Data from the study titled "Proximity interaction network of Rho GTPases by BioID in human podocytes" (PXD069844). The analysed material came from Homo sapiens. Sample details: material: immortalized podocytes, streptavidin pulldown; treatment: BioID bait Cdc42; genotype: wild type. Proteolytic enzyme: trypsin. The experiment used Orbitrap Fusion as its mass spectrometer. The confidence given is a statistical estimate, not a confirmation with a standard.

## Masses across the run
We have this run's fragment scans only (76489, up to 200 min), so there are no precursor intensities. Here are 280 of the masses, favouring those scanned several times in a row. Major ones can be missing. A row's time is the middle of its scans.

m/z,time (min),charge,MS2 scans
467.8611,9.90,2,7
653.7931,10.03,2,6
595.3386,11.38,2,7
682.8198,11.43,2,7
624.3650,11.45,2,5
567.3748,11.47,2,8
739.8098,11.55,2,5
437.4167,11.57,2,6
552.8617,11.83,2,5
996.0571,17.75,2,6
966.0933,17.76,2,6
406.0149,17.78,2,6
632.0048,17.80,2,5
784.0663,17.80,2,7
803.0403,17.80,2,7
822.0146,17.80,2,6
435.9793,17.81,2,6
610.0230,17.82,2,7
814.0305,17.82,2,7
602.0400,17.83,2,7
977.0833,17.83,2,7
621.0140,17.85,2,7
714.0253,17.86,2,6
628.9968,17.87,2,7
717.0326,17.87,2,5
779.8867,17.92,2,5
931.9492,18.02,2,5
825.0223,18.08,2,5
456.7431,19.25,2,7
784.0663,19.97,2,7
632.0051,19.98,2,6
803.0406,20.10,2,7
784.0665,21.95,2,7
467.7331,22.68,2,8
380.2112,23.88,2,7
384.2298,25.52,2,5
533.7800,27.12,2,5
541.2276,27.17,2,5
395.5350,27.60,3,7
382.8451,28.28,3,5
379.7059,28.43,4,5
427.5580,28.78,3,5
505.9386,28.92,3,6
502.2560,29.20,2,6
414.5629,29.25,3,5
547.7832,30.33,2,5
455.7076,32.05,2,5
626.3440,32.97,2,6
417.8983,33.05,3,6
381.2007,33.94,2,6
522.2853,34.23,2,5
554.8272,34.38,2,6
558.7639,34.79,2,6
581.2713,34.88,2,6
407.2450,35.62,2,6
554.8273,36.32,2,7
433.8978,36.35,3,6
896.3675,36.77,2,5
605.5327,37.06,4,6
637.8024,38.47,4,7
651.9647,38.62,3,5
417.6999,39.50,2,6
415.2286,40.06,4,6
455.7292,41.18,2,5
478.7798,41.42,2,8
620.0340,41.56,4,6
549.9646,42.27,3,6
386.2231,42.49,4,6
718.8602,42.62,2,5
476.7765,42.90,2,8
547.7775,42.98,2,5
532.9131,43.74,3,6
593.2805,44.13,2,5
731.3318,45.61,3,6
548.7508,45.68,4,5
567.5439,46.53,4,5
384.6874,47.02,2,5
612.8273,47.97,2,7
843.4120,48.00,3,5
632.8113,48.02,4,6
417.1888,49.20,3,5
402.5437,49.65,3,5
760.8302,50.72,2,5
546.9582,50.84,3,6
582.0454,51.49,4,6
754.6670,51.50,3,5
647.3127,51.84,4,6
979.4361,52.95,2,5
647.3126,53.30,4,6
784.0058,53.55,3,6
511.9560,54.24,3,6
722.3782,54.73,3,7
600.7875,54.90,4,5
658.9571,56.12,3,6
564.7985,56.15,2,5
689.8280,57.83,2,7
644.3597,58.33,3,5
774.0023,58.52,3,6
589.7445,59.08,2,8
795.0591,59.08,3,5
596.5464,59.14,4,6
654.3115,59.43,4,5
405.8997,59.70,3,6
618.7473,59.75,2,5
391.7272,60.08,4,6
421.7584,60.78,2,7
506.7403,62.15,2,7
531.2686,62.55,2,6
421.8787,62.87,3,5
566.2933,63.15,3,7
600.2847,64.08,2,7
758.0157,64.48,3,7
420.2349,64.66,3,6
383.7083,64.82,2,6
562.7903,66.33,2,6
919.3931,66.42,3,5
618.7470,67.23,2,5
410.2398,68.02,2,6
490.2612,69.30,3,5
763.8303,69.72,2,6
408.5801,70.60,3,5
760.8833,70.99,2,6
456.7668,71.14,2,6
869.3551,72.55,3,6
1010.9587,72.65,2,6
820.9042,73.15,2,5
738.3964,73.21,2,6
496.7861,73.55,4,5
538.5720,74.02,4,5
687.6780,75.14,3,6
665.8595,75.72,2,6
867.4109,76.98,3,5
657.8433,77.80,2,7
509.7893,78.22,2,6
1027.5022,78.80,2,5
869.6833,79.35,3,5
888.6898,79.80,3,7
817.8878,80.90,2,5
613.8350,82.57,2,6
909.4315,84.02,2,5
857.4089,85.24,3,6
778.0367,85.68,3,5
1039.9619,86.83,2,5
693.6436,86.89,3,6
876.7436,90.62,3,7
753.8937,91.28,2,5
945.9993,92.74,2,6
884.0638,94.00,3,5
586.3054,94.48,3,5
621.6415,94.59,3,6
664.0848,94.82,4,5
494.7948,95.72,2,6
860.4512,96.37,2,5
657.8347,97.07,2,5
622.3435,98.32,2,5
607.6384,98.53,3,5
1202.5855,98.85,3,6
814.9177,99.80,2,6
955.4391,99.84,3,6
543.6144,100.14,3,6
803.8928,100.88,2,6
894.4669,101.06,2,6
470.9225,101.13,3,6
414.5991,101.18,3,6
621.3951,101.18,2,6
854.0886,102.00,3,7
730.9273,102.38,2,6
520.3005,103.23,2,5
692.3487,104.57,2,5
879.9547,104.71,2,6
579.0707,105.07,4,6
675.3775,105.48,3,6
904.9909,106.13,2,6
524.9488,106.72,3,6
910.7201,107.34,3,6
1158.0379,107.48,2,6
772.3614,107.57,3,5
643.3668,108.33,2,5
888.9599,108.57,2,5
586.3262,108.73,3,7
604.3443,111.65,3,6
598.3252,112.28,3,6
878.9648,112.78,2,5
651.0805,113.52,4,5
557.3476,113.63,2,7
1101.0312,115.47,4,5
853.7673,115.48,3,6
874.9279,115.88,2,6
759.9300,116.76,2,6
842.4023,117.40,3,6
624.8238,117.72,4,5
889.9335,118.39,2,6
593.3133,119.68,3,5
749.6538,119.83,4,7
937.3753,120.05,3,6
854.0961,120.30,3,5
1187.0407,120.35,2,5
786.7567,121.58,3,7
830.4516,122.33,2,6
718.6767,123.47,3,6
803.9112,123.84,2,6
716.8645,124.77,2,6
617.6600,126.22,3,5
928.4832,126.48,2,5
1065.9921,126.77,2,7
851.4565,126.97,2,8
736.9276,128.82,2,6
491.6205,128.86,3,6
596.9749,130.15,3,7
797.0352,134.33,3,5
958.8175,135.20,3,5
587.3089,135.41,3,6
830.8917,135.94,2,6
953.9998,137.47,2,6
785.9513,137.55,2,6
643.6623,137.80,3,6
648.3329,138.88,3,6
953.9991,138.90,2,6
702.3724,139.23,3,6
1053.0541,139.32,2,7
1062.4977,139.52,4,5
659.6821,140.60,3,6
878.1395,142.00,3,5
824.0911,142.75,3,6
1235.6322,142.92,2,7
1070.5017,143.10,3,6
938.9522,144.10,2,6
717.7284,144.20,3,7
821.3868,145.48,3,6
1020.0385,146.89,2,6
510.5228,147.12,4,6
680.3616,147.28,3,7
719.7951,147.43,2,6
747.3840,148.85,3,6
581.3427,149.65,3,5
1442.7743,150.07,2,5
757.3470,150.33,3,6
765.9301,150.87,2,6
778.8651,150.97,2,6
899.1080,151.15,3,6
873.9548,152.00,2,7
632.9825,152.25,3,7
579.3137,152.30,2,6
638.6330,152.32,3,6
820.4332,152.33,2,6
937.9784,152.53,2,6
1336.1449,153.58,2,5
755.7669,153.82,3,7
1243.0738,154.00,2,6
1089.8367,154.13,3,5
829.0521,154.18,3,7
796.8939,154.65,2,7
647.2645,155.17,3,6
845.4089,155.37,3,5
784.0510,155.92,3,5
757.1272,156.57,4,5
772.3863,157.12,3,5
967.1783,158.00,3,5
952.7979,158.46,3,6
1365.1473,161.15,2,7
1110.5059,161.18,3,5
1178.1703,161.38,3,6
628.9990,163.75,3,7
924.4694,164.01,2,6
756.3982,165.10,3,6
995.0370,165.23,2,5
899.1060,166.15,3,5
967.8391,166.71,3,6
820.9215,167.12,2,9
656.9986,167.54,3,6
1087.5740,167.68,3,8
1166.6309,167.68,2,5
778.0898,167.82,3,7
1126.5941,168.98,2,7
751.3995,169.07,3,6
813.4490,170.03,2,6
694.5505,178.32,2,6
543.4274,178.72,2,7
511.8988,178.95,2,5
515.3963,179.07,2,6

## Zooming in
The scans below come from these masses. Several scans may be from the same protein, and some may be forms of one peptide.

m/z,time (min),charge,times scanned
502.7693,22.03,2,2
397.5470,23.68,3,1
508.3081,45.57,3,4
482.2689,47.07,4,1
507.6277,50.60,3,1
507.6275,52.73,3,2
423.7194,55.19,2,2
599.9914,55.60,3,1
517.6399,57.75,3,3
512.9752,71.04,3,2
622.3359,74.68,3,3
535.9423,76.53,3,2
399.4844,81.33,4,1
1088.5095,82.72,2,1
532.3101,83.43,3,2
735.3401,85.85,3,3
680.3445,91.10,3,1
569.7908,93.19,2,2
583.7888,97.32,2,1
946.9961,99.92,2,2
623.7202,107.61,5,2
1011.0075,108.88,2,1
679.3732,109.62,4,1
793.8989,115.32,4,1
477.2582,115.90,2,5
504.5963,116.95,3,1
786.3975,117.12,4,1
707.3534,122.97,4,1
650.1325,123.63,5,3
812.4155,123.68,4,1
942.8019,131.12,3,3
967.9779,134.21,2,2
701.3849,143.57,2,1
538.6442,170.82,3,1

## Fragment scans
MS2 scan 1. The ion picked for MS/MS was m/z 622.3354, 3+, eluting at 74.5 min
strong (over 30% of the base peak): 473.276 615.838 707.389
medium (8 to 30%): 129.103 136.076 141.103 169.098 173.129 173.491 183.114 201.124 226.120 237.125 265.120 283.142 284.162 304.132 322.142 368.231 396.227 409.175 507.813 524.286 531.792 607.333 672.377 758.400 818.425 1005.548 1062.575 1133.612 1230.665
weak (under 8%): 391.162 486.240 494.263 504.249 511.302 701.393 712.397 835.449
Putative IDs:
1. ISTYGLPAGGIQPHPQTK, 0.99
Source protein: CD2-associated protein (CD2AP, Q9Y5K6)
Fragment matches: y4 at 473.276, y6 at 707.389, y7 at 835.449, y9 at 1005.548, y10 at 1062.575, y10++ at 531.792, y11 at 1133.612, y12 at 1230.665, y12++ at 615.838, y13++ at 672.377, b2 at 201.124, y1-H2O at 129.103, y7-NH3 at 818.425, b2-H2O at 183.114, b3-H2O at 284.162, b5-H2O at 504.249, a2 at 173.129, PA-CO internal at 141.103, PA internal at 169.098, QP internal at 226.120, TY-CO internal at 237.125, TY internal at 265.120, PAGG internal at 283.142, TYG-H2O internal at 304.132, TYG internal at 322.142, GIQP internal at 396.227, STYG internal at 409.175, PAGGIQ internal at 524.286, Imm-Y at 136.076

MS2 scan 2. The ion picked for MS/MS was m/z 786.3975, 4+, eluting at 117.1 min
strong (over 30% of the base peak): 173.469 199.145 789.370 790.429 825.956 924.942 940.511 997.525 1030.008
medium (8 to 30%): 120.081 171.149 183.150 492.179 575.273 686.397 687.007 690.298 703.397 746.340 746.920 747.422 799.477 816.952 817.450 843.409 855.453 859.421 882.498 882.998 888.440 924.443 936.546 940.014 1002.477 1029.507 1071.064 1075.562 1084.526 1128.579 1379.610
Putative IDs:
1. [+27.9949]-TSKETDVVNFDDIASSENLLHLTANRPK, 0.60
2. TS[+27.9949]KETDVVNFDDIASSENLLHLTANRPK, 0.15
3. T[+27.9949]SKETDVVNFDDIASSENLLHLTANRPK, 0.05
4. TSKET[+27.9949]DVVNFDDIASSENLLHLTANRPK, 0.05
5. another sequence or form, 0.15
Source protein: CD2-associated protein (CD2AP, Q9Y5K6)
Fragment matches for the leading candidate: y6 at 686.397, y7 at 799.477, y8 at 936.546, y12++ at 703.397, y13++ at 746.920, y14++ at 790.429, y15++ at 825.956, y16++ at 882.498, y17++ at 940.014, y18++ at 997.525, y19++ at 1071.064, b5 at 575.273, b6 at 690.298, b7 at 789.370, b8 at 888.440, b9 at 1002.477, b12 at 1379.610, y15-H2O++ at 816.952, y15-NH3++ at 817.450, VV-CO internal at 171.149, VV internal at 199.145, NFDD internal at 492.179, Imm-F at 120.081, y13++ 13C at 747.422, y16++ 13C at 882.998, y17++ 13C at 940.511

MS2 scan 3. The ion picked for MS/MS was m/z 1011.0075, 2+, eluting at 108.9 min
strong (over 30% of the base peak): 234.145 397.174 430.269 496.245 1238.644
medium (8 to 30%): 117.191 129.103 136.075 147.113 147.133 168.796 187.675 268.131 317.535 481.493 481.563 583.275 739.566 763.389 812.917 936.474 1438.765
Putative IDs:
1. IN[-17.0265]GEVSSISSKFETEPVSK, 0.70
2. another sequence or form, 0.30
Source protein: CD2-associated protein (CD2AP, Q9Y5K6), if the peptide is right
Fragment matches: y1 at 147.113, y2 at 234.145, y4 at 430.269, y8 at 936.474, y11 at 1238.644, y13 at 1438.765, y14++ at 763.389, y15++ at 812.917, b3 at 268.131, b4 at 397.174, b5 at 496.245, b6 at 583.275, y1-H2O at 129.103

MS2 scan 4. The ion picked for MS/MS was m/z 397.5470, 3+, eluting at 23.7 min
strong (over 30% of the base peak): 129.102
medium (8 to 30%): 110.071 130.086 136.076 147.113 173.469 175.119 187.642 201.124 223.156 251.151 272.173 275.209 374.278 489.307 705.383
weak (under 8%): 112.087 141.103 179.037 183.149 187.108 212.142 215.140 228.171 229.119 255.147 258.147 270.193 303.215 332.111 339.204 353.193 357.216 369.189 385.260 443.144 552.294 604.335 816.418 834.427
Putative IDs:
1. AK[+58.0055]VETDDVKK, 0.75
2. another sequence or form, 0.25
Source protein: CD2-associated protein (CD2AP, Q9Y5K6), if the peptide is right
Fragment matches: y1 at 147.113, y2 at 275.209, y3 at 374.278, y3++ at 187.642, y4 at 489.307, y5 at 604.335, y6 at 705.383, y6++ at 353.193, y7 at 834.427, b2 at 258.147, b3 at 357.216, y1-H2O at 129.102, y1-NH3 at 130.086, y7-H2O at 816.418, b3-H2O at 339.204, TDD internal at 332.111

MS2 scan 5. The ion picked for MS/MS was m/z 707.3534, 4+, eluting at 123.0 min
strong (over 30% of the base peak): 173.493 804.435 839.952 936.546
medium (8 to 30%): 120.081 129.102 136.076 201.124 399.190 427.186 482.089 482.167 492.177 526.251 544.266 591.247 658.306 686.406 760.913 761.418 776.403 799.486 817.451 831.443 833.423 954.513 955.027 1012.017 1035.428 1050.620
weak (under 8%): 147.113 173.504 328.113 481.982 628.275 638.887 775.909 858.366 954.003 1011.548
Putative IDs:
1. ETDVVNFDDIASS[+27.9949]ENLLHLTANRPK, 0.80
2. ETDVVNFDDIAS[+27.9949]SENLLHLTANRPK, 0.05
3. another sequence or form, 0.15
Source protein: CD2-associated protein (CD2AP, Q9Y5K6)
Fragment matches for the leading candidate: y1 at 147.113, y6 at 686.406, y7 at 799.486, y8 at 936.546, y11++ at 638.887, y13++ at 760.913, y14++ at 804.435, y15++ at 839.952, y17++ at 954.003, b5 at 544.266, b6 at 658.306, b9 at 1035.428, y1-H2O at 129.102, y15-NH3++ at 831.443, b3-H2O at 328.113, b4-H2O at 427.186, b5-H2O at 526.251, NFDD internal at 492.177, Imm-F at 120.081, y13++ 13C at 761.418

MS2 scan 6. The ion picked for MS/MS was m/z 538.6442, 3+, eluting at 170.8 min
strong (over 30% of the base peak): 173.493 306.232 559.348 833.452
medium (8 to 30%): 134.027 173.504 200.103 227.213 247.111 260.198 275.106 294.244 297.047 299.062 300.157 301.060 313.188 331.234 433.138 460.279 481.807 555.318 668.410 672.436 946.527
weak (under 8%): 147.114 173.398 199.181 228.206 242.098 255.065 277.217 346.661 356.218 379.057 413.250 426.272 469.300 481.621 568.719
Putative IDs:
1. AQIIELLC[+58.0055]IVEALK, 0.99
Source protein: CD2-associated protein (CD2AP, Q9Y5K6)
Fragment matches: y1 at 147.114, y2 at 260.198, y3 at 331.234, y4 at 460.279, y5 at 559.348, y6 at 672.436, y7 at 833.452, y8 at 946.527, b2 at 200.103, b3 at 313.188, b4 at 426.272, b5 at 555.318, b6 at 668.410, VEA internal at 300.157, IIE internal at 356.218

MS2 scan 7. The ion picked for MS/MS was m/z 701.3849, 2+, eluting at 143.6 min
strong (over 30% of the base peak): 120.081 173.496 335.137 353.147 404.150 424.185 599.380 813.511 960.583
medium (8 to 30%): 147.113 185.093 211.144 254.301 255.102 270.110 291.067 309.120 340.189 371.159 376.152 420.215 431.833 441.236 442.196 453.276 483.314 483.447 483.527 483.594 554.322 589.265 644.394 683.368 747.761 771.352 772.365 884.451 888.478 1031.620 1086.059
Putative IDs:
1. AN[-17.0265]TTAFLTPLEIK, 0.70
2. another sequence or form, 0.30
Source protein: CD2-associated protein (CD2AP, Q9Y5K6), if the peptide is right
Fragment matches: y1 at 147.113, y5 at 599.380, y7 at 813.511, y8 at 960.583, y9 at 1031.620, b3 at 270.110, b4 at 371.159, b5 at 442.196, b6 at 589.265, b4-H2O at 353.147, b5-H2O at 424.185, PL internal at 211.144, PLE internal at 340.189, TPLE internal at 441.236, PLEI internal at 453.276, Imm-F at 120.081

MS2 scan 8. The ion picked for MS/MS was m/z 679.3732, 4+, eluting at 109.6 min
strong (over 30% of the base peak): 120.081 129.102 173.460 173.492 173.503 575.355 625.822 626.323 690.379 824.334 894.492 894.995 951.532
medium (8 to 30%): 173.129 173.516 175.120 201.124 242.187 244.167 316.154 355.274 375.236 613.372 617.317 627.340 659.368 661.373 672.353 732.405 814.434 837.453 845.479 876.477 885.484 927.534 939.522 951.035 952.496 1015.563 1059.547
Putative IDs:
1. LKLDSEQLPLRPK[+58.0055]SVDFDSLTVR, 0.35
2. another sequence or form, 0.65
Source protein: CD2-associated protein (CD2AP, Q9Y5K6), if the peptide is right
Fragment matches: y1 at 175.120, y3 at 375.236, y5 at 575.355, y6 at 690.379, y7 at 837.453, y15++ at 894.492, y16++ at 951.035, b2 at 242.187, b3 at 355.274, b7 at 814.434, b16++ at 939.522, y15-H2O++ at 885.484, LDS internal at 316.154, Imm-F at 120.081, y15++ 13C at 894.995

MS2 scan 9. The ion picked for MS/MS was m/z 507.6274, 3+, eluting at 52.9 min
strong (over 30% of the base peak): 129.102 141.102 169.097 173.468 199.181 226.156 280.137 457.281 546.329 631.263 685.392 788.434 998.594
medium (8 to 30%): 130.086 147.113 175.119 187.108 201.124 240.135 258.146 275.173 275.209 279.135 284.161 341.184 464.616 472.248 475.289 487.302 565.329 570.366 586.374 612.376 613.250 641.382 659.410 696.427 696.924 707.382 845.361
Putative IDs:
1. APAPK[+58.0055]PELIAAEKK, 0.75
2. another sequence or form, 0.25
Source protein: CD2-associated protein (CD2AP, Q9Y5K6), if the peptide is right
Fragment matches: y1 at 147.113, y2 at 275.209, y4 at 475.289, y5 at 546.329, y6 at 659.410, y9 at 998.594, y11++ at 641.382, b2 at 169.097, b3 at 240.135, y1-H2O at 129.102, y1-NH3 at 130.086, y4-H2O at 457.281, a2 at 141.102

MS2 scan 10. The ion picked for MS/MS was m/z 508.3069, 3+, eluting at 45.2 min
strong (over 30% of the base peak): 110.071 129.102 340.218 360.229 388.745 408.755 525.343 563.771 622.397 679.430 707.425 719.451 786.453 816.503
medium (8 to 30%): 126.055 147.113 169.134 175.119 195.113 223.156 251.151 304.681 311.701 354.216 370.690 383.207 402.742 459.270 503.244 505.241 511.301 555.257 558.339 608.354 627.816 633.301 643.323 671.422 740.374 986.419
Putative IDs:
1. RPEKPVPPPPPIAK, 0.99
Source protein: CD2-associated protein (CD2AP, Q9Y5K6)
Fragment matches: y1 at 147.113, y5 at 525.343, y6 at 622.397, y6++ at 311.701, y7 at 719.451, y7++ at 360.229, y8 at 816.503, y8++ at 408.755, b3 at 383.207, b4 at 511.301, b5 at 608.354, b5++ at 304.681, b6 at 707.425, b6++ at 354.216, b7++ at 402.742, y1-H2O at 129.102, a6 at 679.430, PP internal at 195.113

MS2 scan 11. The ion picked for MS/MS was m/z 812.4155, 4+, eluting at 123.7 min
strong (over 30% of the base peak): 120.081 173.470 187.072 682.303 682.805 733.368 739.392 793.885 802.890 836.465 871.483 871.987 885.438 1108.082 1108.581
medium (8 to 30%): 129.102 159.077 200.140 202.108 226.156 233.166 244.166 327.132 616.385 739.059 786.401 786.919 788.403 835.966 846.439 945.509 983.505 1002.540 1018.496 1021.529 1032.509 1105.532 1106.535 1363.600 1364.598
Putative IDs:
1. GELN[+0.9840]GKEGVFPDNFAVQINELDKDFPKPK, 0.75
2. another sequence or form, 0.25
Source protein: CD2-associated protein (CD2AP, Q9Y5K6), if the peptide is right
Fragment matches: y2 at 244.166, y5 at 616.385, y14++ at 835.966, y15++ at 871.483, y19++ at 1108.082, y19+++ at 739.059, b2 at 187.072, b9 at 885.438, b10 at 1032.509, y1-H2O at 129.102, y2-H2O at 226.156, a2 at 159.077, PDN internal at 327.132, Imm-F at 120.081, y19+++ 13C at 739.392, y14++ 13C at 836.465, y15++ 13C at 871.987, y19++ 13C at 1108.581

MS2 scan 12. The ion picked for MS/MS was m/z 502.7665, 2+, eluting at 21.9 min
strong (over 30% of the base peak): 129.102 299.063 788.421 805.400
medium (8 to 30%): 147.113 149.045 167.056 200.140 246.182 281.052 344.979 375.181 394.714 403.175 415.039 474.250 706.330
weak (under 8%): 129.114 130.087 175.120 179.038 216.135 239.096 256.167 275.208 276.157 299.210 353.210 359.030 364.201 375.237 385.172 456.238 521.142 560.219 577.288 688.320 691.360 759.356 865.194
Putative IDs:
1. AKVETDDVK, 0.99
Source protein: CD2-associated protein (CD2AP, Q9Y5K6)
Fragment matches: y1 at 147.113, y2 at 246.182, y5 at 577.288, y6 at 706.330, y7 at 805.400, b2 at 200.140, b3 at 299.210, b7 at 759.356, y1-H2O at 129.102, y1-NH3 at 130.087, y6-H2O at 688.320

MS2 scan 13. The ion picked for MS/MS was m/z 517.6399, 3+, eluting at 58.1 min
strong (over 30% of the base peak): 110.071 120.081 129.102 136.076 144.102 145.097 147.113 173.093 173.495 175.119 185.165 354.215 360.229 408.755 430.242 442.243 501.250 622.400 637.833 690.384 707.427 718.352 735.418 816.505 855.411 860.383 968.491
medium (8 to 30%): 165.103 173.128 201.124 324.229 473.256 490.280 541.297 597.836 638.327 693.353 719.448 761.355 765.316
Putative IDs: unassigned

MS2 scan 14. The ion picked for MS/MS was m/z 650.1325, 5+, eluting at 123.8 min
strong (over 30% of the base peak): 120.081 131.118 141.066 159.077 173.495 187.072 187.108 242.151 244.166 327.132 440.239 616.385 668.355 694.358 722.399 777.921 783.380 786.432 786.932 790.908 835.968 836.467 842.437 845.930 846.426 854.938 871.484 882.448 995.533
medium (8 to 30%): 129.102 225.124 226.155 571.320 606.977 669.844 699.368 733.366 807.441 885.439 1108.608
Putative IDs:
1. GELN[+0.9840]GKEGVFPDNFAVQINELDKDFPKPK, 0.90
Source protein: CD2-associated protein (CD2AP, Q9Y5K6)
Fragment matches: y2 at 244.166, y5 at 616.385, y12++ at 722.399, y13++ at 786.432, y14++ at 835.968, y15++ at 871.484, y17+++ at 668.355, b2 at 187.072, b9 at 885.439, y1-H2O at 129.102, y2-H2O at 226.155, y13-NH3++ at 777.921, a2 at 159.077, PDN internal at 327.132, Imm-F at 120.081, y13++ 13C at 786.932, y14++ 13C at 836.467

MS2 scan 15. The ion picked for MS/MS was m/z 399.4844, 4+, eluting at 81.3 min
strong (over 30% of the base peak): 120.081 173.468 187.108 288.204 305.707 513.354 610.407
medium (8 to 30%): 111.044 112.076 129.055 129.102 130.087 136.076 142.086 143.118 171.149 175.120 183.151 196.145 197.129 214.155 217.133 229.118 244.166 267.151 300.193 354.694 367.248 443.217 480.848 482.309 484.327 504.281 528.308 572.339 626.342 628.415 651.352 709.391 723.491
Putative IDs:
1. LK[+58.0055]LDSEQLPLRPK, 0.75
2. another sequence or form, 0.25
Source protein: CD2-associated protein (CD2AP, Q9Y5K6), if the peptide is right
Fragment matches: y2 at 244.166, y4 at 513.354, y5 at 610.407, y5++ at 305.707, y6 at 723.491, b2 at 300.193, b4 at 528.308, y1-H2O at 129.102, y1-NH3 at 130.087, b2-NH3++ at 142.086, PLR internal at 367.248

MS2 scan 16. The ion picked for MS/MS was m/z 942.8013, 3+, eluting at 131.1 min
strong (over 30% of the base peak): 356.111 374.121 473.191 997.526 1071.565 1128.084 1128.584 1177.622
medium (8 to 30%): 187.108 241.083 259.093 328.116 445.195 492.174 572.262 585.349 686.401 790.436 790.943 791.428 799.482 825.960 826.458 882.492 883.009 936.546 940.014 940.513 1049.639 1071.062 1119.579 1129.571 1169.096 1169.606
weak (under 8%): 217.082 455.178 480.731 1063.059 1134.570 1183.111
Putative IDs:
1. [+27.9949]-ETDVVNFDDIASSENLLHLTANRPK, 0.90
Source protein: CD2-associated protein (CD2AP, Q9Y5K6)
Fragment matches: y5 at 585.349, y6 at 686.401, y7 at 799.482, y8 at 936.546, y9 at 1049.639, y14++ at 790.436, y15++ at 825.960, y16++ at 882.492, y17++ at 940.014, y18++ at 997.526, y19++ at 1071.062, y20++ at 1128.084, y21++ at 1177.622, b2 at 259.093, b3 at 374.121, b4 at 473.191, b5 at 572.262, y20-NH3++ at 1119.579, y21-NH3++ at 1169.096, b2-H2O at 241.083, b3-H2O at 356.111, b4-H2O at 455.178, a4 at 445.195, TD internal at 217.082, NFDD internal at 492.174, y14++ 13C at 790.943, y15++ 13C at 826.458, y17++ 13C at 940.513, y19++ 13C at 1071.565, y20++ 13C at 1128.584, y21-NH3++ 13C at 1169.606

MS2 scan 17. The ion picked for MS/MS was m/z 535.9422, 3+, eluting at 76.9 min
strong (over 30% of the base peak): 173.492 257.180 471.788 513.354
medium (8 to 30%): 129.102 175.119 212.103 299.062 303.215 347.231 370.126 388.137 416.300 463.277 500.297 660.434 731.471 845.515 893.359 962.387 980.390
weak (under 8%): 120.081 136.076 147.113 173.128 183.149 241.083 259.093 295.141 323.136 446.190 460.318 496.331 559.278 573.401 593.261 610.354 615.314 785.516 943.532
Putative IDs:
1. [+27.9949]-ETEFKDDSLPIKR, 0.75
2. ET[+27.9949]EFKDDSLPIKR, 0.10
3. another sequence or form, 0.15
Source protein: CD2-associated protein (CD2AP, Q9Y5K6)
Fragment matches for the leading candidate: y1 at 175.119, y2 at 303.215, y3 at 416.300, y4 at 513.354, y4++ at 257.180, y8 at 943.532, b2 at 259.093, b3 at 388.137, b7 at 893.359, b8 at 980.390, y4-NH3 at 496.331, b2-H2O at 241.083, b3-H2O at 370.126, b8-H2O at 962.387, KDDS internal at 446.190, Imm-F at 120.081

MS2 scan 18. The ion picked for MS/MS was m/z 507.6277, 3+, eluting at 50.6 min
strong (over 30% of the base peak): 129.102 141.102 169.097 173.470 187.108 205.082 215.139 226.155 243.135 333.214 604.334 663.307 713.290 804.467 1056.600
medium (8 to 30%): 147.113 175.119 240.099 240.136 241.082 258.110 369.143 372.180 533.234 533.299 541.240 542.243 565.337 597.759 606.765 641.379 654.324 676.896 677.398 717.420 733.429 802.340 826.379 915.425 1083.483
Putative IDs:
1. APAPKPELIAAEK[+58.0055]K, 0.75
2. another sequence or form, 0.25
Source protein: CD2-associated protein (CD2AP, Q9Y5K6), if the peptide is right
Fragment matches: y1 at 147.113, y2 at 333.214, y4 at 533.299, y5 at 604.334, y6 at 717.420, y9 at 1056.600, y11++ at 641.379, y12++ at 676.896, b2 at 169.097, b3 at 240.136, b8 at 804.467, y1-H2O at 129.102, a2 at 141.102, PKPEL internal at 565.337, y12++ 13C at 677.398

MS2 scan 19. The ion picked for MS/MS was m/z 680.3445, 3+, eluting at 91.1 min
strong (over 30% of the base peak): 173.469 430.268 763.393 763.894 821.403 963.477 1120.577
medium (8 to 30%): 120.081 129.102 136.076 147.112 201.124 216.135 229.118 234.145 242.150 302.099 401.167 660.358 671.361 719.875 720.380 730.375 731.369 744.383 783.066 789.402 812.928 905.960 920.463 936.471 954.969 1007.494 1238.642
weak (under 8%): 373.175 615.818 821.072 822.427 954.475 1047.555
Putative IDs:
1. IN[+0.9840]GEVSSISSKFETEPVSK, 0.99
Source protein: CD2-associated protein (CD2AP, Q9Y5K6)
Fragment matches: y1 at 147.112, y2 at 234.145, y4 at 430.268, y6 at 660.358, y7 at 789.402, y8 at 936.471, y13++ at 719.875, y14++ at 763.393, y15++ at 812.928, y17++ at 905.960, y18++ at 963.477, b2 at 229.118, y1-H2O at 129.102, y2-H2O at 216.135, y18-H2O++ at 954.475, y18-NH3++ at 954.969, a2 at 201.124, N[+0.9840]GE internal at 302.099, GEVS internal at 373.175, N[+0.9840]GEV internal at 401.167, Imm-F at 120.081, y14++ 13C at 763.894

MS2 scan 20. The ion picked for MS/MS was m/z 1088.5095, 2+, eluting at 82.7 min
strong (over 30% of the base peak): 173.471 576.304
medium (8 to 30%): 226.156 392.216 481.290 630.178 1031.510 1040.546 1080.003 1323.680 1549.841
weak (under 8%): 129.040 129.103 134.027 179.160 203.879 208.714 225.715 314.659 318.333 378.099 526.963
Putative IDs:
1. DTC[+58.0055]YSPKPSVYLSTPSSASK, 0.90
Source protein: CD2-associated protein (CD2AP, Q9Y5K6)
Fragment matches: y4 at 392.216, y6 at 576.304, y13 at 1323.680, b3 at 378.099, y1-H2O at 129.103, p-NH3++ at 1080.003

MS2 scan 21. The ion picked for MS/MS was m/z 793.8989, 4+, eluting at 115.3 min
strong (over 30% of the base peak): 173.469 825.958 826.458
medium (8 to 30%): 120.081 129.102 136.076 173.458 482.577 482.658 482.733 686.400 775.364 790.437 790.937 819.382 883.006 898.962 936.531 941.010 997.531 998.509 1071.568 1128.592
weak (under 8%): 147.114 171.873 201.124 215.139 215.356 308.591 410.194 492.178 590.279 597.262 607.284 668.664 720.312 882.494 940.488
Putative IDs:
1. TSK[+58.0055]ETDVVNFDDIASSENLLHLTANRPK, 0.35
2. another sequence or form, 0.65
Source protein: CD2-associated protein (CD2AP, Q9Y5K6), if the peptide is right
Fragment matches: y1 at 147.114, y6 at 686.400, y14++ at 790.437, y15++ at 825.958, y16++ at 882.494, y18++ at 997.531, b6 at 720.312, b7 at 819.382, b7++ at 410.194, b10++ at 590.279, y1-H2O at 129.102, NFDD internal at 492.178, Imm-F at 120.081, y14++ 13C at 790.937, y15++ 13C at 826.458

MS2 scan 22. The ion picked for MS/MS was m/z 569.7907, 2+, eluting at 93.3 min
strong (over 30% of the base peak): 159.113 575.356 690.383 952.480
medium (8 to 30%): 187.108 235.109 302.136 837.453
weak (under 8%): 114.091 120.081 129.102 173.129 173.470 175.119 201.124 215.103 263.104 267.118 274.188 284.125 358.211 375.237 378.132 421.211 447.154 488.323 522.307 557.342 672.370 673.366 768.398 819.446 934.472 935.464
Putative IDs:
1. SVDFDSLTVR, 0.99
Source protein: CD2-associated protein (CD2AP, Q9Y5K6)
Fragment matches: y1 at 175.119, y2 at 274.188, y3 at 375.237, y4 at 488.323, y5 at 575.356, y6 at 690.383, y7 at 837.453, y8 at 952.480, b2 at 187.108, b3 at 302.136, y3-NH3 at 358.211, y5-H2O at 557.342, y6-H2O at 672.370, y7-H2O at 819.446, y8-H2O at 934.472, b3-H2O at 284.125, a2 at 159.113, SL-CO internal at 173.129, SL internal at 201.124, VD internal at 215.103, DF-CO internal at 235.109, DF internal at 263.104, DFD internal at 378.132, Imm-F at 120.081

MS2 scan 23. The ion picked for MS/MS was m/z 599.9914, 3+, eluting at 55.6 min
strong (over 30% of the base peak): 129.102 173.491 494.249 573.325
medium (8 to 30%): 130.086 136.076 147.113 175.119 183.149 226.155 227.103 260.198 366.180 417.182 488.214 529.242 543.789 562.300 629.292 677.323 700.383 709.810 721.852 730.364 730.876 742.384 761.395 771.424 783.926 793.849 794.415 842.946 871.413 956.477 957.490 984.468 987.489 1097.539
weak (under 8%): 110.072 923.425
Putative IDs:
1. LPKEEDSANLKPSELK, 0.99
Source protein: CD2-associated protein (CD2AP, Q9Y5K6)
Fragment matches: y1 at 147.113, y2 at 260.198, y5 at 573.325, y13++ at 730.364, y14++ at 794.415, y15++ at 842.946, y15+++ at 562.300, b9 at 984.468, b10 at 1097.539, y1-H2O at 129.102, y1-NH3 at 130.086, y13-NH3++ at 721.852, a2 at 183.149

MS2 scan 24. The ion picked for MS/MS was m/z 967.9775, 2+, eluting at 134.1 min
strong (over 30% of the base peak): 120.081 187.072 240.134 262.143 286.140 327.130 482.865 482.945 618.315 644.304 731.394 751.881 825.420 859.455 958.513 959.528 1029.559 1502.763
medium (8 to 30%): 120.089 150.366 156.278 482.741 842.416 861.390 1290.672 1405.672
Putative IDs:
1. EGVFPDNFAVQINELDK, 0.99
Source protein: CD2-associated protein (CD2AP, Q9Y5K6)
Fragment matches: y2 at 262.143, y5 at 618.315, y6 at 731.394, y7 at 859.455, y8 at 958.513, y9 at 1029.559, y11 at 1290.672, y13 at 1502.763, y13++ at 751.881, y14++ at 825.420, b2 at 187.072, b3 at 286.140, y7-NH3 at 842.416, PDN internal at 327.130, PDNFAV internal at 644.304, Imm-F at 120.081

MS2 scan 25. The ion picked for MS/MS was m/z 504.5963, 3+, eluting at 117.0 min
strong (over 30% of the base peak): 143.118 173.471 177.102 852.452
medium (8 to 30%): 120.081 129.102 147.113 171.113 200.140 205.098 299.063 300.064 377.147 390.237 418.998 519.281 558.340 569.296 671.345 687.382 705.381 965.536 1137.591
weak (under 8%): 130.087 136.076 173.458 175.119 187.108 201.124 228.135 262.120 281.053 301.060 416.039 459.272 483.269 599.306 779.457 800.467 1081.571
Putative IDs:
1. GIGFGDIFK[+58.0055]EGSVK, 0.75
2. another sequence or form, 0.25
Source protein: CD2-associated protein (CD2AP, Q9Y5K6), if the peptide is right
Fragment matches: y1 at 147.113, y4 at 390.237, y5 at 519.281, y6 at 705.381, y7 at 852.452, y8 at 965.536, y8++ at 483.269, y10 at 1137.591, y10++ at 569.296, y12++ at 671.345, b2 at 171.113, b3 at 228.135, y1-H2O at 129.102, y1-NH3 at 130.087, y4-NH3++ at 187.108, y6-H2O at 687.382, a2 at 143.118, a3 at 200.140, GF-CO internal at 177.102, GF internal at 205.098, GFG internal at 262.120, GFGD internal at 377.147, Imm-F at 120.081

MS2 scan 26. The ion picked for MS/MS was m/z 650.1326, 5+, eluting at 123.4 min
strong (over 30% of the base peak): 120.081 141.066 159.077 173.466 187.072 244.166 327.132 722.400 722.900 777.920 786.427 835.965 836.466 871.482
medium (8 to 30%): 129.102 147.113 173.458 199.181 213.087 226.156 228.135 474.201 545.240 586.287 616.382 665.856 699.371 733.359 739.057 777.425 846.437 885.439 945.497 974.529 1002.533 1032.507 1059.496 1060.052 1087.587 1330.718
The same precursor as scan 14 and at about the same time. Recurring here: scan 14's b2, b9, y2, y5, y12++, y13++, y14++ and y15++.
Putative IDs:
1. GELN[+0.9840]GKEGVFPDNFAVQINELDKDFPKPK, 0.85
2. another sequence or form, 0.15
Source protein: CD2-associated protein (CD2AP, Q9Y5K6)
Fragment matches: y1 at 147.113, y2 at 244.166, y5 at 616.382, y8 at 974.529, y11 at 1330.718, y11++ at 665.856, y12++ at 722.400, y13++ at 786.427, y14++ at 835.965, y15++ at 871.482, y19+++ at 739.057, b2 at 187.072, b9 at 885.439, b10 at 1032.507, y1-H2O at 129.102, y2-H2O at 226.156, y13-H2O++ at 777.425, y13-NH3++ at 777.920, a2 at 159.077, PD internal at 213.087, VQ internal at 228.135, PDN internal at 327.132, FPDN internal at 474.201, PDNFA internal at 545.240, Imm-F at 120.081, y12++ 13C at 722.900, y14++ 13C at 836.466

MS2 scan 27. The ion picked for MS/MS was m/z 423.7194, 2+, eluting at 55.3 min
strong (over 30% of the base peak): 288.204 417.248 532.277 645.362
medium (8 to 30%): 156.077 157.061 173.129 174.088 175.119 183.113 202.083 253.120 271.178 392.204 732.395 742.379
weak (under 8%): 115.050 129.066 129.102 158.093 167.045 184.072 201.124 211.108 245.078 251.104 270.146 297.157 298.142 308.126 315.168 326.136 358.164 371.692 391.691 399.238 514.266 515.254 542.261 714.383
Putative IDs:
1. NSLDELR, 0.99
Source protein: CD2-associated protein (CD2AP, Q9Y5K6)
Fragment matches: y1 at 175.119, y2 at 288.204, y3 at 417.248, y4 at 532.277, y5 at 645.362, y6 at 732.395, b2 at 202.083, b3 at 315.168, y1-NH3 at 158.093, y2-NH3 at 271.178, y3-H2O at 399.238, y4-H2O at 514.266, y4-NH3 at 515.254, y6-H2O at 714.383, b2-H2O at 184.072, b3-H2O at 297.157, b3-NH3 at 298.142, a2 at 174.088, SL-CO internal at 173.129, SL-H2O internal at 183.113, SL internal at 201.124, DE internal at 245.078, LDE internal at 358.164

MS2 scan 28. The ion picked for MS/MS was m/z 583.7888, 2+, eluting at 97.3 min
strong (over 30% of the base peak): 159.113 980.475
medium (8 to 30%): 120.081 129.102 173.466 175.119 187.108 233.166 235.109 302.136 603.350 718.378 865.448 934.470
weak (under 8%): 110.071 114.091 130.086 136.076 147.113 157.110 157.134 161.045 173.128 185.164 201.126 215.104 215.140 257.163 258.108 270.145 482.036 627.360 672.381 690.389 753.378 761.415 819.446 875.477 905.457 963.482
Against scan 22, this peptide measures about 28.00 Da heavier. The peaks in common include scan 22's b2, b3 and y1. Moved by the same mass: that scan's y5 to 603.350, y6 to 718.378, y7 to 865.448, y8 to 980.475.
Putative IDs:
1. SVDFDS[+27.9949]LTVR, 0.65
2. SVDFDSLT[+27.9949]VR, 0.25
Source protein: CD2-associated protein (CD2AP, Q9Y5K6)
Fragment matches for the leading candidate: y1 at 175.119, y5 at 603.350, y6 at 718.378, y7 at 865.448, y8 at 980.475, b2 at 187.108, b3 at 302.136, y1-H2O at 157.110, y2-NH3 at 257.163, a2 at 159.113, TV-CO internal at 173.128, TV internal at 201.126, VD internal at 215.104, LT internal at 215.140, Imm-F at 120.081

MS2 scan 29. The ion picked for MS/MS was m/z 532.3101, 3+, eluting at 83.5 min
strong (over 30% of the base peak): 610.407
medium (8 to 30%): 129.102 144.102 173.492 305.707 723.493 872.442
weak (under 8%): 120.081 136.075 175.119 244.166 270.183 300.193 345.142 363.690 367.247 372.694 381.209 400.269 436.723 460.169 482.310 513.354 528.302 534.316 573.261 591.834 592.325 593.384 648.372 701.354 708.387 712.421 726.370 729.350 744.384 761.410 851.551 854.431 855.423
Putative IDs:
1. LK[+58.0055]LDSEQLPLRPK, 0.55
2. another sequence or form, 0.45
Source protein: CD2-associated protein (CD2AP, Q9Y5K6), if the peptide is right
Fragment matches: y2 at 244.166, y3 at 400.269, y4 at 513.354, y5 at 610.407, y5++ at 305.707, y6 at 723.493, y7 at 851.551, y9++ at 534.316, y10++ at 591.834, y11++ at 648.372, b2 at 300.193, b4 at 528.302, b6 at 744.384, b6++ at 372.694, b7 at 872.442, b7++ at 436.723, y1-H2O at 129.102, y5-NH3 at 593.384, b6-H2O at 726.370, b6-H2O++ at 363.690, b7-H2O at 854.431, SEQ internal at 345.142, PLR internal at 367.247, DSEQ internal at 460.169

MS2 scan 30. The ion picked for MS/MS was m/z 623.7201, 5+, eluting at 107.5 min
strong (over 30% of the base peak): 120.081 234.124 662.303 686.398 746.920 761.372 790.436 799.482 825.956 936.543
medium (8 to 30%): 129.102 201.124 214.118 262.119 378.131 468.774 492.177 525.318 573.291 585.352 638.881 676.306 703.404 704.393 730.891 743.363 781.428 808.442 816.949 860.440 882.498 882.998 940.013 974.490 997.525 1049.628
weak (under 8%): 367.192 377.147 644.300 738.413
Against scan 16, this peptide measures about 288.18 Da heavier. Shared peaks include that scan's y7, y8, y9, y14++, y15++, y16++, y17++ and y18++. Moved by the same mass: scan 16's b3 to 662.303 (b6 here), b4 to 761.372 (b7 here), b5 to 860.440 (b8 here).
Putative IDs:
1. TSKETDVVNFDDIASSENLLHLTANRPK, 0.99
Source protein: CD2-associated protein (CD2AP, Q9Y5K6)
Fragment matches: y5 at 585.352, y6 at 686.398, y7 at 799.482, y8 at 936.543, y8++ at 468.774, y9 at 1049.628, y9++ at 525.318, y11++ at 638.881, y12++ at 703.404, y13++ at 746.920, y14++ at 790.436, y15++ at 825.956, y16++ at 882.498, y17++ at 940.013, y18++ at 997.525, b6 at 662.303, b7 at 761.372, b8 at 860.440, b9 at 974.490, b12++ at 676.306, y1-H2O at 129.102, y13-NH3++ at 738.413, y14-H2O++ at 781.428, y15-H2O++ at 816.949, b7-H2O at 743.363, VN internal at 214.118, NF-CO internal at 234.124, NF internal at 262.119, NFD internal at 377.147, FDD internal at 378.131, NFDD internal at 492.177, Imm-F at 120.081, y16++ 13C at 882.998

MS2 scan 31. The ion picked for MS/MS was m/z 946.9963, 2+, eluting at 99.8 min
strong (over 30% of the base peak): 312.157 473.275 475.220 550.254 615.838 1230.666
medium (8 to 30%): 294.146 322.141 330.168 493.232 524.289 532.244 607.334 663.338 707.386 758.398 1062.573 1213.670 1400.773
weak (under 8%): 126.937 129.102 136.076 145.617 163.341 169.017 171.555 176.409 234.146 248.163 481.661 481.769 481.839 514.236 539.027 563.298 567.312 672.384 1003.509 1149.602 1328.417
Relative to scan 1, this peptide measures about 27.99 Da heavier. Recurring here: that scan's y4, y6, y10, y12, y12++ and y13++.
Putative IDs:
1. [+27.9949]-ISTYGLPAGGIQPHPQTK, 0.90
Source protein: CD2-associated protein (CD2AP, Q9Y5K6)
Fragment matches: y2 at 248.163, y4 at 473.275, y6 at 707.386, y10 at 1062.573, y11++ at 567.312, y12 at 1230.666, y12++ at 615.838, y13++ at 672.384, y14 at 1400.773, b3 at 330.168, b4 at 493.232, b5 at 550.254, b6 at 663.338, y1-H2O at 129.102, b3-H2O at 312.157, b4-H2O at 475.220, b5-H2O at 532.244, TYG internal at 322.141, PAGGIQ internal at 524.289, Imm-Y at 136.076

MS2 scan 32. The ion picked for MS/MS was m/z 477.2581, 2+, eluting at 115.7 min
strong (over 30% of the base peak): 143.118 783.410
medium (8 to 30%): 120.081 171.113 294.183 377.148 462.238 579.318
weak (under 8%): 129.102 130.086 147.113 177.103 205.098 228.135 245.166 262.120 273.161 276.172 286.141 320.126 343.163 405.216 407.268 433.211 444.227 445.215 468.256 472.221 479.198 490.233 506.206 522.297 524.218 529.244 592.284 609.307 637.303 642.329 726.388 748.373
Putative IDs:
1. GIGFGDIFK, 0.99
Source protein: CD2-associated protein (CD2AP, Q9Y5K6)
Fragment matches: y1 at 147.113, y2 at 294.183, y3 at 407.268, y4 at 522.297, y5 at 579.318, y6 at 726.388, y7 at 783.410, b2 at 171.113, b3 at 228.135, y1-H2O at 129.102, y1-NH3 at 130.086, y2-H2O at 276.172, b6-H2O at 529.244, b7-H2O at 642.329, a2 at 143.118, p-H2O++ at 468.256, GF-CO internal at 177.103, GF internal at 205.098, GFG internal at 262.120, GDI internal at 286.141, FGD internal at 320.126, GFGD internal at 377.148, FGDI internal at 433.211, Imm-F at 120.081

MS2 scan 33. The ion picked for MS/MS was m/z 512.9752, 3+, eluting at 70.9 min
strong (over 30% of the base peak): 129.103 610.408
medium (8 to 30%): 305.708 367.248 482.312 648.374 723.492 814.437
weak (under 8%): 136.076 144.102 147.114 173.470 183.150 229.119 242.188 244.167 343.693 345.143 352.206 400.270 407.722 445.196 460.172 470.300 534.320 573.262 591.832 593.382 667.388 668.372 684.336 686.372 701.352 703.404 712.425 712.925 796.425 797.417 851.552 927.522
Putative IDs:
1. LKLDSEQLPLRPK, 0.99
Source protein: CD2-associated protein (CD2AP, Q9Y5K6)
Fragment matches: y1 at 147.114, y2 at 244.167, y3 at 400.270, y5 at 610.408, y5++ at 305.708, y6 at 723.492, y7 at 851.552, y9++ at 534.320, y10++ at 591.832, y11++ at 648.374, y12++ at 712.425, b2 at 242.188, b4 at 470.300, b6 at 686.372, b6++ at 343.693, b7 at 814.437, b7++ at 407.722, b8 at 927.522, y1-H2O at 129.103, y5-NH3 at 593.382, b6-H2O at 668.372, b7-H2O at 796.425, b7-NH3 at 797.417, LD internal at 229.119, SEQ internal at 345.143, PLR internal at 367.248, LDSE internal at 445.196, DSEQ internal at 460.172, y12++ 13C at 712.925

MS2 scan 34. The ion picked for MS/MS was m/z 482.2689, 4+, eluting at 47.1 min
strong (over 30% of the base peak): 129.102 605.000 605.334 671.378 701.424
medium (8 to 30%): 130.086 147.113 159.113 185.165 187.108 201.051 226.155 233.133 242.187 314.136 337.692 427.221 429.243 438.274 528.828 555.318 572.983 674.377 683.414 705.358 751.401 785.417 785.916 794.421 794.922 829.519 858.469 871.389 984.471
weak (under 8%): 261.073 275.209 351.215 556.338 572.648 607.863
Against scan 23, the neutral mass is about 128.09 Da heavier. The peaks in common include scan 23's b9 and y1. Moved by the same mass, divided by the ion's charge: scan 23's y5 to 701.424 (y6 here), y13++ to 794.421 (y14++ here), y14++ to 858.469 (y15++ here), y15+++ to 605.000 (y16+++ here).
Putative IDs:
1. LPKEEDSANLKPSELKK, 0.99
Source protein: CD2-associated protein (CD2AP, Q9Y5K6)
Fragment matches: y1 at 147.113, y2 at 275.209, y6 at 701.424, y6++ at 351.215, y7 at 829.519, y9++ at 528.828, y11++ at 607.863, y14++ at 794.421, y15++ at 858.469, y15+++ at 572.648, y16+++ at 605.000, b9 at 984.471, y1-H2O at 129.102, y1-NH3 at 130.086, y6-H2O at 683.414, y14-H2O++ at 785.417, PSE internal at 314.136, PSEL internal at 427.221, PSELK internal at 555.318, y15+++ 13C at 572.983, y16+++ 13C at 605.334, y14-H2O++ 13C at 785.916, y14++ 13C at 794.922

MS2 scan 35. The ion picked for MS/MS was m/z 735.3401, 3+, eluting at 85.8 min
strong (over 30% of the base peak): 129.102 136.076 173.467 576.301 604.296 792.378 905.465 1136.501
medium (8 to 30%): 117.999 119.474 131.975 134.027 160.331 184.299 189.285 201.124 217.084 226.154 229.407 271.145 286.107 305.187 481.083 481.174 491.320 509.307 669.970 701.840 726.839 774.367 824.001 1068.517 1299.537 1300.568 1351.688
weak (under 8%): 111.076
Putative IDs:
1. DTC[+58.0055]YSPKPSVYLS[+27.9949]TPSSASK, 0.10
2. DTC[+58.0055]YSPKPSVYLSTPS[+27.9949]SASK, 0.10
3. DTC[+58.0055]YSPKPSVYLSTPSS[+27.9949]ASK, 0.10
4. another sequence or form, 0.70
Source protein: CD2-associated protein (CD2AP, Q9Y5K6), if the peptide is right
Fragment matches for the leading candidate: y3 at 305.187, y6 at 576.301, y8 at 792.378, y9 at 905.465, y10 at 1068.517, y13 at 1351.688, b2 at 217.084, b10 at 1136.501, y1-H2O at 129.102, y8-H2O at 774.367, PK internal at 226.154, Imm-Y at 136.076

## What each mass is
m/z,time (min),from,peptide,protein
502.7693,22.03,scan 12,AKVETDDVK,CD2AP
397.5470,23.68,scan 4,AK[+58.0055]VETDDVKK (uncertain),"CD2AP, if the peptide is right"
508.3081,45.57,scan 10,RPEKPVPPPPPIAK,CD2AP
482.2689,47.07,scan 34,LPKEEDSANLKPSELKK,CD2AP
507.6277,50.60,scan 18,APAPKPELIAAEK[+58.0055]K (uncertain),"CD2AP, if the peptide is right"
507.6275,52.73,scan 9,APAPK[+58.0055]PELIAAEKK (uncertain),"CD2AP, if the peptide is right"
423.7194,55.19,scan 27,NSLDELR,CD2AP
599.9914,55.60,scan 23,LPKEEDSANLKPSELK,CD2AP
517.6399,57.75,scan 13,no label,-
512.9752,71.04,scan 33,LKLDSEQLPLRPK,CD2AP
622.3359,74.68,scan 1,ISTYGLPAGGIQPHPQTK,CD2AP
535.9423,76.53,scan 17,[+27.9949]-ETEFKDDSLPIKR (site uncertain),CD2AP
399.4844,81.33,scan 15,LK[+58.0055]LDSEQLPLRPK (uncertain),"CD2AP, if the peptide is right"
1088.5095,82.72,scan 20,DTC[+58.0055]YSPKPSVYLSTPSSASK,CD2AP
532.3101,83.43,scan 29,LK[+58.0055]LDSEQLPLRPK (uncertain),"CD2AP, if the peptide is right"
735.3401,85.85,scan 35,DTC[+58.0055]YSPKPSVYLS[+27.9949]TPSSASK (only a guess),"CD2AP, if the peptide is right"
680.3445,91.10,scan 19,IN[+0.9840]GEVSSISSKFETEPVSK,CD2AP
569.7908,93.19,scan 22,SVDFDSLTVR,CD2AP
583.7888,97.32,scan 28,SVDFDS[+27.9949]LTVR (site uncertain),CD2AP
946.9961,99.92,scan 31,[+27.9949]-ISTYGLPAGGIQPHPQTK,CD2AP
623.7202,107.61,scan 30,TSKETDVVNFDDIASSENLLHLTANRPK,CD2AP
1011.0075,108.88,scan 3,IN[-17.0265]GEVSSISSKFETEPVSK (uncertain),"CD2AP, if the peptide is right"
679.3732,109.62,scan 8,LKLDSEQLPLRPK[+58.0055]SVDFDSLTVR (only a guess),"CD2AP, if the peptide is right"
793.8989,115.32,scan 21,TSK[+58.0055]ETDVVNFDDIASSENLLHLTANRPK (only a guess),"CD2AP, if the peptide is right"
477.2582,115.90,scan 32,GIGFGDIFK,CD2AP
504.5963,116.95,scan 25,GIGFGDIFK[+58.0055]EGSVK (uncertain),"CD2AP, if the peptide is right"
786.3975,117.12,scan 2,[+27.9949]-TSKETDVVNFDDIASSENLLHLTANRPK (site uncertain),CD2AP
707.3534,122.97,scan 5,ETDVVNFDDIASS[+27.9949]ENLLHLTANRPK (site uncertain),CD2AP
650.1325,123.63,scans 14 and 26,GELN[+0.9840]GKEGVFPDNFAVQINELDKDFPKPK,CD2AP
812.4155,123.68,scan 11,GELN[+0.9840]GKEGVFPDNFAVQINELDKDFPKPK (uncertain),"CD2AP, if the peptide is right"
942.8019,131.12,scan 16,[+27.9949]-ETDVVNFDDIASSENLLHLTANRPK,CD2AP
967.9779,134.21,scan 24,EGVFPDNFAVQINELDK,CD2AP
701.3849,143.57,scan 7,AN[-17.0265]TTAFLTPLEIK (uncertain),"CD2AP, if the peptide is right"
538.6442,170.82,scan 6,AQIIELLC[+58.0055]IVEALK,CD2AP

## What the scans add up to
- Scans 1, 2, 5, 6, 10, 12, 14, 16, 17, 19, 20, 22, 23, 24, 26, 27, 28, 30, 31, 32, 33 and 34: 17 peptides of CD2-associated protein (CD2AP, Q9Y5K6). These scans cover residues 60-72, 85-102, 213-221, 311-339, 412-495, 521-557, 571-579 and 581-601 of its 639 residues. Scans 3, 4, 7, 8, 9, 11, 15, 18, 21, 25, 29 and 35 may belong here too.